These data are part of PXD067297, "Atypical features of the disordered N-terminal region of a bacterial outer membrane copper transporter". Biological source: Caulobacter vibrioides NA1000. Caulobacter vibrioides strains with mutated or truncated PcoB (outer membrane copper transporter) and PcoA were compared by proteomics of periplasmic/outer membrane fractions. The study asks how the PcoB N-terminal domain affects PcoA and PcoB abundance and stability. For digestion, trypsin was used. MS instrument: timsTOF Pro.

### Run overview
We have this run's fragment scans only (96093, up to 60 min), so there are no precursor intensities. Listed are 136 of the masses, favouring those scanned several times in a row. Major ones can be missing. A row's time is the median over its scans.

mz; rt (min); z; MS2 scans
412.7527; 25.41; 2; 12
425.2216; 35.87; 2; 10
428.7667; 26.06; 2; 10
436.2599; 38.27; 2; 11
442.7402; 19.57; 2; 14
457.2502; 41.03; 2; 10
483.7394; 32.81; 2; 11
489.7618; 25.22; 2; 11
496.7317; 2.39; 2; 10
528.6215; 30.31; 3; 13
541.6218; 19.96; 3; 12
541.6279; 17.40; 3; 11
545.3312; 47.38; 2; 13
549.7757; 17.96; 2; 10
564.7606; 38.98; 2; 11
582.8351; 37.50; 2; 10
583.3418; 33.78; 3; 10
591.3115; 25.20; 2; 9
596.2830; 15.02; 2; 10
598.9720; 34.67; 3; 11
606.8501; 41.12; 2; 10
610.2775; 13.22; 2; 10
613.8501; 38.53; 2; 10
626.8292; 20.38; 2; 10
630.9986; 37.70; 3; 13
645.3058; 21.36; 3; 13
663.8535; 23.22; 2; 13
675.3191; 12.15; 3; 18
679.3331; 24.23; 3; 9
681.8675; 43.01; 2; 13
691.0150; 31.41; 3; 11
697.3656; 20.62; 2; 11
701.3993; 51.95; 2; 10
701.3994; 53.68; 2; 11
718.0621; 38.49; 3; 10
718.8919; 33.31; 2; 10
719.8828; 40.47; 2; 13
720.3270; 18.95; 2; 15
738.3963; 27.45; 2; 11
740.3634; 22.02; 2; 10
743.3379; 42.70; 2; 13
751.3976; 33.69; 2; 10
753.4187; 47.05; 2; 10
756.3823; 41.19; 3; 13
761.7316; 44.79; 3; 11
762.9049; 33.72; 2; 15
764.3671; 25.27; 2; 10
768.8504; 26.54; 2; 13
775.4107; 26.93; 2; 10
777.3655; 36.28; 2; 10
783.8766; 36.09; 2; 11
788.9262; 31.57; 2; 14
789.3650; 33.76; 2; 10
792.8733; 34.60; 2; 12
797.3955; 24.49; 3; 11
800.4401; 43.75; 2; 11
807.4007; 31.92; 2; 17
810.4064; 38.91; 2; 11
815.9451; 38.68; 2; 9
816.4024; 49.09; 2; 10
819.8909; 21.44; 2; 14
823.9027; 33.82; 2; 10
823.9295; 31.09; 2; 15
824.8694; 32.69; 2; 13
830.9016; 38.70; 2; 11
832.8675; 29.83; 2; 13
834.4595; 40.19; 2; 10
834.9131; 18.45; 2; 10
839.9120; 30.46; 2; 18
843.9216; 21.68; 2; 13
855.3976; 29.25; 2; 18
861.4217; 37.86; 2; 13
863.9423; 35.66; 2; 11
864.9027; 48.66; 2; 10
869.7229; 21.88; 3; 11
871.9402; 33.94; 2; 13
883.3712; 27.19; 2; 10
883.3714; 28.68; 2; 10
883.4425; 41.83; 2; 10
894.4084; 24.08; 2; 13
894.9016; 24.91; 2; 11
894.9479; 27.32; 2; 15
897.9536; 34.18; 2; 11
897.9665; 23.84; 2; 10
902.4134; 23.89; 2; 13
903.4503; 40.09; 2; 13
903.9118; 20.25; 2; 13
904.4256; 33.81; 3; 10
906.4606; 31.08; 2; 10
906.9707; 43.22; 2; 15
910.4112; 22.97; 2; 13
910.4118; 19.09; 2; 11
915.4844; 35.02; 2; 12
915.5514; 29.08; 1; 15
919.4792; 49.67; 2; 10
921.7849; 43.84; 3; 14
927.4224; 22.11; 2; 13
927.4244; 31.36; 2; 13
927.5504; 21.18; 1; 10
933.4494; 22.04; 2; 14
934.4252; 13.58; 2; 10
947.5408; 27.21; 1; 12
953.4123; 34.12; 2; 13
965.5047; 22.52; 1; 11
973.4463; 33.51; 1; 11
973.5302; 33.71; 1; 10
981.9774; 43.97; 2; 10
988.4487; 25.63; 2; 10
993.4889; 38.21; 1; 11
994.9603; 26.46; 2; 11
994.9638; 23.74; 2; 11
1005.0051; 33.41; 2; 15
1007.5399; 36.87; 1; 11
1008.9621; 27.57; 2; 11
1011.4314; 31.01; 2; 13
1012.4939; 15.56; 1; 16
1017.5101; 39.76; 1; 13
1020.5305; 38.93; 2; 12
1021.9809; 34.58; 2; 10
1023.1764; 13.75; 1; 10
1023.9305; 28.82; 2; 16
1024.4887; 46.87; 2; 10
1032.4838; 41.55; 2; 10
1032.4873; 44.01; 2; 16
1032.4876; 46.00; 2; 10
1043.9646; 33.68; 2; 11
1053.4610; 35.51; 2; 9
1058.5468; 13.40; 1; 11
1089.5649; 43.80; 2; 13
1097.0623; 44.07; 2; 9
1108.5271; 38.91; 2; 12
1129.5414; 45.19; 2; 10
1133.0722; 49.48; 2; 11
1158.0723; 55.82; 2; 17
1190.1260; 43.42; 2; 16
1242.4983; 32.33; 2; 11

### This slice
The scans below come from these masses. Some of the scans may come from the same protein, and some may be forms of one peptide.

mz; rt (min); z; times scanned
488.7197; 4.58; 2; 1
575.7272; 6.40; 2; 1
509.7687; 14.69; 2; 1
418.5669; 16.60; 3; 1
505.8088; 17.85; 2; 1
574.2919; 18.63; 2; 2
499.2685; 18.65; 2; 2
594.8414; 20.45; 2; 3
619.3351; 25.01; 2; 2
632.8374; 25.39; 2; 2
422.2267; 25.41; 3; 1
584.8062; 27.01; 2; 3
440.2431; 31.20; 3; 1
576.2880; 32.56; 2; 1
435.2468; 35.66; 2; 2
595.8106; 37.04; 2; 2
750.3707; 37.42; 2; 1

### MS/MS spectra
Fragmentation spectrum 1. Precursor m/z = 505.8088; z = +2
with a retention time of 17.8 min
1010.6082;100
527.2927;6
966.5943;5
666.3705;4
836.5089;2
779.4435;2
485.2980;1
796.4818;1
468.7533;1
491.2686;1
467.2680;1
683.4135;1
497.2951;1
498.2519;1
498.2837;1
Peptide: TLIRPPASR [0.90]
Source protein: HerA helicase-related ATPase (CCNA_00088, A0A0H3C2P9)
Explained peaks: y5 (527.2927), y7 (796.4818), b8 (836.5089), y6-NH3 (666.3705), y7-NH3 (779.4435), p-NH3^2 (497.2951), p (1010.6082)

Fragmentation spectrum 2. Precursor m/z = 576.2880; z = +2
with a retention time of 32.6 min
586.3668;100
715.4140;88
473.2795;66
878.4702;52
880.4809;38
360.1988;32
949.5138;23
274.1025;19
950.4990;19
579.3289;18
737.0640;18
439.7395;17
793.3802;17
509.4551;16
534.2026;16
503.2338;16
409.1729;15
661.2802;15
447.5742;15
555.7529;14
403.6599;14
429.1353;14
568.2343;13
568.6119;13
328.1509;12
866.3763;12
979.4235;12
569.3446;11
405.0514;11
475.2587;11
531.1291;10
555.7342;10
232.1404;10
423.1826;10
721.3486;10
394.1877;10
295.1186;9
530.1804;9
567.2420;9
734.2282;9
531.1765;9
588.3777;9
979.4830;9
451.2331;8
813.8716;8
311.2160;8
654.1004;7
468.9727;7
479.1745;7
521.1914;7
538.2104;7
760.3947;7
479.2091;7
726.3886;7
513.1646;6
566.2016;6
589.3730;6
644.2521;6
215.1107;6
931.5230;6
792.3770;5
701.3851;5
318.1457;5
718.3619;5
Peptide: DSAYEILQGR [0.99]
Source protein: HerA helicase-related ATPase (CCNA_00088, A0A0H3C2P9)
Explained peaks: y2 (232.1404), y3 (360.1988), y4 (473.2795), y5 (586.3668), y6 (715.4140), y7 (878.4702), y7^2 (439.7395), y8 (949.5138), y8^2 (475.2587), b3 (274.1025), b7 (792.3770), y2-NH3 (215.1107), y5-NH3 (569.3446), b6-H2O (661.2802)

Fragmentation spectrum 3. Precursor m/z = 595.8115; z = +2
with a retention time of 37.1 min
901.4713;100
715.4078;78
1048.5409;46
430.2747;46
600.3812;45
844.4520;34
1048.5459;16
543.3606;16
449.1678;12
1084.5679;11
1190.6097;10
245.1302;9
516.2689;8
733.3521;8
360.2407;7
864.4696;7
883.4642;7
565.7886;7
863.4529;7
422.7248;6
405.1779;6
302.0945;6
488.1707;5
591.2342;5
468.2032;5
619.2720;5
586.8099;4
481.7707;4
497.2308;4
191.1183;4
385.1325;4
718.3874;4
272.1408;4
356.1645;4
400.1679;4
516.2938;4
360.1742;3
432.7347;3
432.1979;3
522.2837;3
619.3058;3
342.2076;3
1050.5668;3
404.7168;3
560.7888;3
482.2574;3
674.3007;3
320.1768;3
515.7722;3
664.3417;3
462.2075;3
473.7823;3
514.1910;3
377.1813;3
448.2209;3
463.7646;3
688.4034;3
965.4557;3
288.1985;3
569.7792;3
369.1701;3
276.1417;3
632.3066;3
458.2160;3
Peptide: AAFGEDGLAALR [0.99]
Source protein: Uncharacterized protein (CCNA_02436, A0A0H3CC34)
Explained peaks: y2 (288.1985), y4 (430.2747), y5 (543.3606), y6 (600.3812), y7 (715.4078), y8 (844.4520), y8^2 (422.7248), y9 (901.4713), y10 (1048.5409), b6 (591.2342), y3-NH3 (342.2076), y9-H2O (883.4642), y10-H2O^2 (515.7722), b3-H2O (272.1408), p-H2O^2 (586.8099), p (1190.6097), int. AFGE (405.1779), int. FGED (449.1678)

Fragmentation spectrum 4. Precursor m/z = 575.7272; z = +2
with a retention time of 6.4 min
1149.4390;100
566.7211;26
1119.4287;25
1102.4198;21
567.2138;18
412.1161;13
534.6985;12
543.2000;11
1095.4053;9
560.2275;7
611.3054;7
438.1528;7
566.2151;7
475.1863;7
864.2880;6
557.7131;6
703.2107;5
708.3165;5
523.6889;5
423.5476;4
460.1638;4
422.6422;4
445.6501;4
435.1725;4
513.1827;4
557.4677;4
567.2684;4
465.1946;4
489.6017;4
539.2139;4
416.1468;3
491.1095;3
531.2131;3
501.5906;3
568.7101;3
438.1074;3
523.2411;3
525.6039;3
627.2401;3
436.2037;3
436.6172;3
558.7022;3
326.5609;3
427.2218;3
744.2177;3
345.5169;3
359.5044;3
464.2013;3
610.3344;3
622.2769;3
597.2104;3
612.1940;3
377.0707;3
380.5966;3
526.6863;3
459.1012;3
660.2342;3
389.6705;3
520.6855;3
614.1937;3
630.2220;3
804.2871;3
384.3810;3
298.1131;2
Peptide: no reliable match

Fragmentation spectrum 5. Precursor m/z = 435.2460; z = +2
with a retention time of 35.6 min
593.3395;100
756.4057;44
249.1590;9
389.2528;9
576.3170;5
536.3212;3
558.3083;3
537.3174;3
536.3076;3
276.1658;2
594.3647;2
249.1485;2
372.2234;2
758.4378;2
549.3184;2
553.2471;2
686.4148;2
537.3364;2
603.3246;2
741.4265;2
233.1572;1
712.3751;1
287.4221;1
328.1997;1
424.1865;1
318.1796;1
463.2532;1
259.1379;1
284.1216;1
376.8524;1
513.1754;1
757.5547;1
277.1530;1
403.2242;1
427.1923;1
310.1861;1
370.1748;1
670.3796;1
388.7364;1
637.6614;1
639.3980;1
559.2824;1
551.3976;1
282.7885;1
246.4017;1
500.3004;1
Peptide: LYGFLTR [0.99]
Source protein: Holliday junction branch migration complex subunit RuvA (ruvA, B8H455)
Explained peaks: y2 (276.1658), y3 (389.2528), y4 (536.3212), y5 (593.3395), y6 (756.4057), b2 (277.1530), y2-NH3 (259.1379), y3-NH3 (372.2234), b5-H2O (576.3170), a2 (249.1590), int. GFL (318.1796)

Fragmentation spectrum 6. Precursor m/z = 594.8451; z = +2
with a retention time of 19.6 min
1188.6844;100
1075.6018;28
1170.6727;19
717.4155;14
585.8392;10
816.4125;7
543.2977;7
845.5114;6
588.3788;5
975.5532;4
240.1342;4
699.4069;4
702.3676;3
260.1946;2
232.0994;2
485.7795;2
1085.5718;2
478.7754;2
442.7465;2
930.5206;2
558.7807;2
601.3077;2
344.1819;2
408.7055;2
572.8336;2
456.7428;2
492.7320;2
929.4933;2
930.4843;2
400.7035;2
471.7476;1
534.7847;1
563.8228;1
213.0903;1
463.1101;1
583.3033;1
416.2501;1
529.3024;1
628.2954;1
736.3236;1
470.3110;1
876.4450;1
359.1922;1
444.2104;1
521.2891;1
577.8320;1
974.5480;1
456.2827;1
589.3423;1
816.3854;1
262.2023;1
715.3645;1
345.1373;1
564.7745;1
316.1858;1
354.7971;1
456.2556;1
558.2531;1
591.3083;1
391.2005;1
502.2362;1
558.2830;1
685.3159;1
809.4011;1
Peptide: LTEKETNILK [0.99]
Source protein: Two-component response regulator cenR (cenR, A0A0H3CEJ4)
Explained peaks: y2 (260.1946), y5 (588.3788), y6 (717.4155), y7 (845.5114), y8 (974.5480), y9 (1075.6018), b3 (344.1819), b6 (702.3676), b7 (816.4125), b7^2 (408.7055), b8 (929.4933), y6-H2O (699.4069), y8-H2O^2 (478.7754), y9-H2O^2 (529.3024), b5-H2O (583.3033), b8-NH3^2 (456.7428), a3 (316.1858), p-H2O^2 (585.8392), p (1188.6844), int. TEK (359.1922)

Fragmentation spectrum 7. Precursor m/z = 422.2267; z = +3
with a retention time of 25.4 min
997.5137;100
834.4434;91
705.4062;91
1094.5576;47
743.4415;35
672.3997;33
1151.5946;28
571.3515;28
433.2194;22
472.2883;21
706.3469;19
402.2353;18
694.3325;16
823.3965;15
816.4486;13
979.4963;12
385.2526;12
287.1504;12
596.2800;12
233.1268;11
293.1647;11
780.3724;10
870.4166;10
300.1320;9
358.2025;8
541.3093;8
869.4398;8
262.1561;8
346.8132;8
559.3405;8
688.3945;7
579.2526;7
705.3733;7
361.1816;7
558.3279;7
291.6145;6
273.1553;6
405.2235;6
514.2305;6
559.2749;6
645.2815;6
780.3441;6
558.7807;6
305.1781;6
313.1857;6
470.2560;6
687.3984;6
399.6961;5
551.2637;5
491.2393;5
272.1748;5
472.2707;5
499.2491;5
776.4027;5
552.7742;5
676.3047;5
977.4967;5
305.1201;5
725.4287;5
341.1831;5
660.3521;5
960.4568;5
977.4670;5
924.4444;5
Peptide: IGPYEFRPSAK [0.99]
Source protein: Two-component response regulator cenR (cenR, A0A0H3CEJ4)
Explained peaks: y3 (305.1781), y4 (402.2353), y5 (558.3279), y6 (705.4062), y7 (834.4434), y8 (997.5137), y8^2 (499.2491), y9 (1094.5576), y10 (1151.5946), y5-NH3 (541.3093), y6-H2O (687.3984), y7-H2O (816.4486), y8-H2O (979.4963), b10-NH3^2 (551.2637), int. EFR (433.2194), int. YEFR (596.2800)
Apparently also in the isolation window: VATVSLPR, 2+, precursor 421.76. Ions: y3 (385.2526), y4 (472.2883), y5 (571.3515), y6 (672.3997), y7 (743.4415)

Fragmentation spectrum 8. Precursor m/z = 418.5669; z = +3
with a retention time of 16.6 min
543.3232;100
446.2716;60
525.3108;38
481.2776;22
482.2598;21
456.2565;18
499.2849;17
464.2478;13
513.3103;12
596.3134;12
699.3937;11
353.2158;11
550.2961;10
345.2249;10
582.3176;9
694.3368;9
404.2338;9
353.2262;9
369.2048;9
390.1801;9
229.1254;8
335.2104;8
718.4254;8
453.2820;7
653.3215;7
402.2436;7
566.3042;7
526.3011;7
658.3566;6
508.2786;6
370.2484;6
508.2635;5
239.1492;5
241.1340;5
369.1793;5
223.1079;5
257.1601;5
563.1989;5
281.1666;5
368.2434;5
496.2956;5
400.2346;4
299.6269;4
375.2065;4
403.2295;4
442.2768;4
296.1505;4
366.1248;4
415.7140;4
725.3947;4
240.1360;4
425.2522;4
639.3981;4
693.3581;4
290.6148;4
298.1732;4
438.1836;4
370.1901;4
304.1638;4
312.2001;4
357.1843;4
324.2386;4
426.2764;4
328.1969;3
Peptide: QKIEPDPTVAR [0.99]
Source protein: Two-component response regulator cenR (cenR, A0A0H3CEJ4)
Explained peaks: y3 (345.2249), y4 (446.2716), y5 (543.3232), y6 (658.3566), b2 (257.1601), b3 (370.2484), b4 (499.2849), y2-NH3 (229.1254), y3-NH3 (328.1969), y5-H2O (525.3108), y5-NH3 (526.3011), y7-H2O^2 (369.2048), b2-H2O (239.1492), b2-NH3 (240.1360), b3-NH3 (353.2158), b4-H2O (481.2776), b4-NH3 (482.2598), b6-H2O (693.3581), b6-NH3 (694.3368), int. PTV (298.1732)

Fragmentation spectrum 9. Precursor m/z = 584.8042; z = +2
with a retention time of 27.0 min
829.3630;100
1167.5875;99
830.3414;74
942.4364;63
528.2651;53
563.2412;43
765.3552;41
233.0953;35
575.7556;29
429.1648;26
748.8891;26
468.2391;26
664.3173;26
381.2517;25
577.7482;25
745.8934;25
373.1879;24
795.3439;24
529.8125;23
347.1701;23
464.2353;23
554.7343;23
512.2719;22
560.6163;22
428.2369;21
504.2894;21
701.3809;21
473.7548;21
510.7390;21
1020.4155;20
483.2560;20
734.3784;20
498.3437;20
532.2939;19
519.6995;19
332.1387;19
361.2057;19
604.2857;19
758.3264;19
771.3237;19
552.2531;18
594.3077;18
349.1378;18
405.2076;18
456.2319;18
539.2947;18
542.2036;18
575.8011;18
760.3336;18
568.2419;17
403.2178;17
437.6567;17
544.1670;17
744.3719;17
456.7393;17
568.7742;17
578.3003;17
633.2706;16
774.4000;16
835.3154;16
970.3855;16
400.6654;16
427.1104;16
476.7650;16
Peptide: ILITEM[+15.9949]GGYR [0.90]
Source protein: Two-component response regulator cenR (cenR, A0A0H3CEJ4)
Explained peaks: y7 (829.3630), y8 (942.4364), y9^2 (528.2651), b7 (774.4000), y7-CH4SO (765.3552), p-H2O^2 (575.8011)

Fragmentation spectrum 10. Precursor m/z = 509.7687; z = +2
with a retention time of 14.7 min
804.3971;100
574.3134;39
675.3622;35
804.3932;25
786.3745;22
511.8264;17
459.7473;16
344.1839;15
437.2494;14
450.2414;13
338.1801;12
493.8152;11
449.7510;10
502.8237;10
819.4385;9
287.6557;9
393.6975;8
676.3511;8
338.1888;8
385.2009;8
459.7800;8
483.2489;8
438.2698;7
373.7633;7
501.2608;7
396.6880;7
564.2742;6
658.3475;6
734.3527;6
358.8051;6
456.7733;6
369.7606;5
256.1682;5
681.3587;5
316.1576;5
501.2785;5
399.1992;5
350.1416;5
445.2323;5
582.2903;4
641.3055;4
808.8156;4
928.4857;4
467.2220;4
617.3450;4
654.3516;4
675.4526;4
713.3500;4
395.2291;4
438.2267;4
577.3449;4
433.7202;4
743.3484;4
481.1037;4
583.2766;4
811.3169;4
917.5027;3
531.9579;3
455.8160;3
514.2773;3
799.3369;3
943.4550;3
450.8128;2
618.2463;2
Peptide: TLETHVYR [0.95]
Source protein: Two-component response regulator cenR (cenR, A0A0H3CEJ4)
Explained peaks: y2 (338.1801), y3 (437.2494), y4 (574.3134), y4^2 (287.6557), y5 (675.3622), y6 (804.3971), b3 (344.1839), b4 (445.2323), b5 (582.2903), b6 (681.3587), y6-H2O (786.3745), y6-H2O^2 (393.6975), y7-H2O^2 (450.2414), b5-H2O (564.2742), p-NH3^2 (501.2608)

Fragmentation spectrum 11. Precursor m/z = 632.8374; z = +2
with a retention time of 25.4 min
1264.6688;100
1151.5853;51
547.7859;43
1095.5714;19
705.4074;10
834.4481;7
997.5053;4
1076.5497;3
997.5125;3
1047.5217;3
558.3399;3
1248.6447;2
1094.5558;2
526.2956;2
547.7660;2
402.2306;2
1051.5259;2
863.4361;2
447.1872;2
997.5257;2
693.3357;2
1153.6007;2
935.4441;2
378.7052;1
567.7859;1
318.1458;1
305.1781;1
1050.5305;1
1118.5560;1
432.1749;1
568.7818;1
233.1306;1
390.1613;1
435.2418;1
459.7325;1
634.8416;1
Same neutral mass as scan 7, in a different charge state and at about the same time. Shared peaks include that scan's y3, y4, y5, y6, y7, y8, y9 and y10.
Peptide: IGPYEFRPSAK [0.99]
Source protein: Two-component response regulator cenR (cenR, A0A0H3CEJ4)
Explained peaks: y3 (305.1781), y4 (402.2306), y5 (558.3399), y6 (705.4074), y7 (834.4481), y8 (997.5125), y9 (1094.5558), y9^2 (547.7859), y10 (1151.5853), b7 (863.4361), b9 (1047.5217), b10 (1118.5560), y9-H2O (1076.5497), y10-NH3^2 (567.7859), p (1264.6688), int. GPY (318.1458), int. GPYE (447.1872), int. PYEFR (693.3357)

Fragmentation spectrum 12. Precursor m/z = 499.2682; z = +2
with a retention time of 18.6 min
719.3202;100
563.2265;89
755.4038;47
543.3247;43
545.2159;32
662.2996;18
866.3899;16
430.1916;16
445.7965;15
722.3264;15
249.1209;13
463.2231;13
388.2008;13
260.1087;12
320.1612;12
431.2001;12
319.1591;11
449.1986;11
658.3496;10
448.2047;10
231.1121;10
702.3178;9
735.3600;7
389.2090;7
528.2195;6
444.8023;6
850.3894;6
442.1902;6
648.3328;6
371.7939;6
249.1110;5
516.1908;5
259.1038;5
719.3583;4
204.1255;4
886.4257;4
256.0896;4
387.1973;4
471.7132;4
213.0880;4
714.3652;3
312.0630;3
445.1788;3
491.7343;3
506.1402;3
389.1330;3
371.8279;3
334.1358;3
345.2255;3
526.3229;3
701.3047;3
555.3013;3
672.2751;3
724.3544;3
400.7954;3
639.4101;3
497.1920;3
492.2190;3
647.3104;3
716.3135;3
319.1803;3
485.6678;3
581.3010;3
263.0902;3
Against scan 8, the neutral mass is about 256.16 Da lighter. The peaks in common include scan 8's y3, y5 and y6.
Peptide: IEPDPTVAR [0.90]
Source protein: Two-component response regulator cenR (cenR, A0A0H3CEJ4)
Explained peaks: y3 (345.2255), y5 (543.3247), y6 (658.3496), y7 (755.4038)

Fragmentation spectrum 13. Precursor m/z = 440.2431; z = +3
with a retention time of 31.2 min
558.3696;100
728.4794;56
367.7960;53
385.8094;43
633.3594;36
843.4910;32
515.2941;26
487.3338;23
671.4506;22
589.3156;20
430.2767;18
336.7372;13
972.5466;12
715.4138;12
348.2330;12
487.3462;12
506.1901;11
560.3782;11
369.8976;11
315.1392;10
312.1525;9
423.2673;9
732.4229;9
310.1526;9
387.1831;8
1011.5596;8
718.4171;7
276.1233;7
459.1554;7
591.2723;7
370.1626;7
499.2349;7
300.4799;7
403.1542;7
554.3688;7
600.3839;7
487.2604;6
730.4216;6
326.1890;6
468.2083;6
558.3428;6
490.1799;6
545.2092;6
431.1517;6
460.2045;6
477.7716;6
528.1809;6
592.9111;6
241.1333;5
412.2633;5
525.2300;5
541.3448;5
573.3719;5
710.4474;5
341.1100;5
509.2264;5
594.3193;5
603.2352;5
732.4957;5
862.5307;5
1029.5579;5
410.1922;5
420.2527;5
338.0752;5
Relative to scan 3, this peptide measures about 128.10 Da heavier. Shifted by that mass: scan 3's y4 to 558.3696 (y5 here), y5 to 671.4506 (y6 here), y6 to 728.4794 (y7 here), y7 to 843.4910 (y8 here), y8 to 972.5466 (y9 here).
Peptide: AAFGEDGLAALRK [0.99]
Source protein: Uncharacterized protein (CCNA_02436, A0A0H3CC34)
Explained peaks: y4 (487.3338), y5 (558.3696), y6 (671.4506), y7 (728.4794), y8 (843.4910), y9 (972.5466), y10 (1029.5579), y10^2 (515.2941), y5-NH3 (541.3448), y9-H2O^2 (477.7716), y10-H2O (1011.5596), int. AALR (412.2633)

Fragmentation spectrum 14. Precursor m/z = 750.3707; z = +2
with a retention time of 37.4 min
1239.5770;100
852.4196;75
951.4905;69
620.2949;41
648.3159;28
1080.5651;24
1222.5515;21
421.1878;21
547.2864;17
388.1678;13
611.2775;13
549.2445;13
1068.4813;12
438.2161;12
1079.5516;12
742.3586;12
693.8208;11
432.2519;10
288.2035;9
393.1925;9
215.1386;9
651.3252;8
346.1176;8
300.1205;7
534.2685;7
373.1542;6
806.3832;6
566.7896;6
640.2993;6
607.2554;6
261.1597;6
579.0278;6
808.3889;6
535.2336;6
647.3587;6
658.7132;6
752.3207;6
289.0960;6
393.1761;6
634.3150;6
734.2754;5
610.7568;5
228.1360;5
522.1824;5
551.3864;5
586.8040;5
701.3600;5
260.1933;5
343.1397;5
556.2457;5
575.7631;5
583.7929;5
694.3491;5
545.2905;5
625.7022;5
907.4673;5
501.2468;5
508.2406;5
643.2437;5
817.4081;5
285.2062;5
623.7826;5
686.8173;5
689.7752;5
Peptide: LFC[+57.0215]QVTGFDGTVR [0.99]
Source protein: Cytochrome c oxidase assembly protein CtaG (ctaG, A0A0H3CBS6)
Explained peaks: y4 (432.2519), y5 (547.2864), y6 (694.3491), y8 (852.4196), y9 (951.4905), y10 (1079.5516), y11 (1239.5770), y11^2 (620.2949), y12^2 (693.8208), b2 (261.1597), b3 (421.1878), b4 (549.2445), b5 (648.3159), b7 (806.3832), b9 (1068.4813), y11-NH3 (1222.5515), y11-H2O^2 (611.2775), a3 (393.1925), int. QV (228.1360), int. C[+57.0215]Q (289.0960), int. FC[+57.0215]QV (535.2336)

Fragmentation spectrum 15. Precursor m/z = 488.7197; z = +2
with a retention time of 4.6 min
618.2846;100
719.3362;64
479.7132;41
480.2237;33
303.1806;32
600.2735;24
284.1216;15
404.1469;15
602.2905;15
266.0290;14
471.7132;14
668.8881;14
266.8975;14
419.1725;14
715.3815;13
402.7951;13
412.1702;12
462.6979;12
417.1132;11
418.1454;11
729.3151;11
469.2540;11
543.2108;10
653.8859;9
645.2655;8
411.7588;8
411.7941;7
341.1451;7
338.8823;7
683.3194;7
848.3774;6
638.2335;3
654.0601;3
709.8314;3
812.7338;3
Peptide: QETEADQR [0.99]
Source protein: HerA helicase-related ATPase (CCNA_00088, A0A0H3C2P9)
Explained peaks: y2 (303.1806), y5 (618.2846), y6 (719.3362), y7 (848.3774), y5-H2O (600.2735), b3-H2O (341.1451), p-H2O^2 (479.7132)

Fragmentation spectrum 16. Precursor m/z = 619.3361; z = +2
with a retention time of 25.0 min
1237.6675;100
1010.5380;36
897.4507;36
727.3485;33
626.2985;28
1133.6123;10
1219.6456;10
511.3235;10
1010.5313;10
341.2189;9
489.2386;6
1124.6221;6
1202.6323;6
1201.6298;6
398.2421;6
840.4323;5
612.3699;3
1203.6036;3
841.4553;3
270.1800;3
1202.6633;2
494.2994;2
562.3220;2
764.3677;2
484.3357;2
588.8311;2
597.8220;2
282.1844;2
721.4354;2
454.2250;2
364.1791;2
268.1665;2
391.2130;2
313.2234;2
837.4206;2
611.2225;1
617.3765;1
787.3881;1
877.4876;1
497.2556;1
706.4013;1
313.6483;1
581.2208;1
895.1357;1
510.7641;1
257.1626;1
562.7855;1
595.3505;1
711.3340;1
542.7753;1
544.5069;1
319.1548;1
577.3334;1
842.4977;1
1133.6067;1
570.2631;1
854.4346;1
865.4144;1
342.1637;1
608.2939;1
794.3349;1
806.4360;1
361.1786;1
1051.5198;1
Peptide: NLLGITHGAGER [0.99]
Source protein: Uncharacterized protein (CCNA_02436, A0A0H3CC34)
Explained peaks: y3 (361.1786), y5 (489.2386), y6 (626.2985), y6^2 (313.6483), y7 (727.3485), y7^2 (364.1791), y8 (840.4323), y9 (897.4507), y10 (1010.5380), y11^2 (562.3220), b3 (341.2189), b4 (398.2421), b5 (511.3235), b6 (612.3699), b9 (877.4876), y6-H2O (608.2939), y10-NH3^2 (497.2556), b5-NH3 (494.2994), b6-NH3 (595.3505), a3 (313.2234), p (1237.6675)

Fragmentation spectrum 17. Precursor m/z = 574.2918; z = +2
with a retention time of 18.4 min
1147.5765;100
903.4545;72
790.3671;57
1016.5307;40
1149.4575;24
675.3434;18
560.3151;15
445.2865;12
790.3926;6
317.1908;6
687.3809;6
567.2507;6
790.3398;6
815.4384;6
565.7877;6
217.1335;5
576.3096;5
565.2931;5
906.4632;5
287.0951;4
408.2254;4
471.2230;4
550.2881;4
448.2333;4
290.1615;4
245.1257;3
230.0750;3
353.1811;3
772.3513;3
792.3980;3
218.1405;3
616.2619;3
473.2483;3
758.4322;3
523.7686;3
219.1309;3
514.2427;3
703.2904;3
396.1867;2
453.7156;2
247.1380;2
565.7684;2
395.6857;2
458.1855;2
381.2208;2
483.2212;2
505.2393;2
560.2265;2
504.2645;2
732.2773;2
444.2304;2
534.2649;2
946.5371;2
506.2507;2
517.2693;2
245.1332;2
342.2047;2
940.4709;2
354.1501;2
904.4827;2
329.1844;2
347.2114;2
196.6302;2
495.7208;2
Peptide: MLIDDDKAAR [0.99]
Source protein: Uncharacterized protein (CCNA_02436, A0A0H3CC34)
Explained peaks: y3 (317.1908), y4 (445.2865), y5 (560.3151), y6 (675.3434), y7 (790.3671), y7^2 (395.6857), y8 (903.4545), y9 (1016.5307), b2 (245.1332), b4 (473.2483), b6 (703.2904), y7-H2O (772.3513), a2 (217.1335), p-H2O^2 (565.2931), p-NH3^2 (565.7877), p (1147.5765)

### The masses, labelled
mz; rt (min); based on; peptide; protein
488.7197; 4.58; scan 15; QETEADQR; HerA helicase-related ATPase (A0A0H3C2P9)
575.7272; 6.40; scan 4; unknown; -
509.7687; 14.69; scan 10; TLETHVYR; cenR
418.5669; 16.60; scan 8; QKIEPDPTVAR; cenR
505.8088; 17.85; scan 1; TLIRPPASR; HerA helicase-related ATPase (A0A0H3C2P9)
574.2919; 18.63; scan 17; MLIDDDKAAR; Uncharacterized protein (A0A0H3CC34)
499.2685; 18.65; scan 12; IEPDPTVAR; cenR
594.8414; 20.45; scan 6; LTEKETNILK; cenR
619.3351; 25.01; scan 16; NLLGITHGAGER; Uncharacterized protein (A0A0H3CC34)
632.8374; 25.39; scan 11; IGPYEFRPSAK; cenR
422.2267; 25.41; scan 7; IGPYEFRPSAK; cenR
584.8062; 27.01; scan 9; ILITEM[+15.9949]GGYR; cenR
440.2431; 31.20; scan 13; AAFGEDGLAALRK; Uncharacterized protein (A0A0H3CC34)
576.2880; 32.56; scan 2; DSAYEILQGR; HerA helicase-related ATPase (A0A0H3C2P9)
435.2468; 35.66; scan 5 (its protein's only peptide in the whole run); LYGFLTR; ruvA (rests on one peptide)
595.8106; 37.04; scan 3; AAFGEDGLAALR; Uncharacterized protein (A0A0H3CC34)
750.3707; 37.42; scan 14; LFC[+57.0215]QVTGFDGTVR; ctaG

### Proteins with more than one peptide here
- Scans 1, 2 and 15: 3 peptides of HerA helicase-related ATPase (CCNA_00088, A0A0H3C2P9). These scans cover residues 381-389, 418-427 and 440-447 of its 514 residues.
- Scans 3, 13, 16 and 17: 4 peptides of Uncharacterized protein (CCNA_02436, A0A0H3CC34). These scans cover residues 1-10, 55-66 and 105-117 of its 149 residues.
- Scans 6, 7, 8, 9, 10, 11 and 12: 6 peptides of Two-component response regulator cenR (cenR, A0A0H3CEJ4). These scans cover residues 134-144, 156-165, 195-202 and 205-225 of its 228 residues.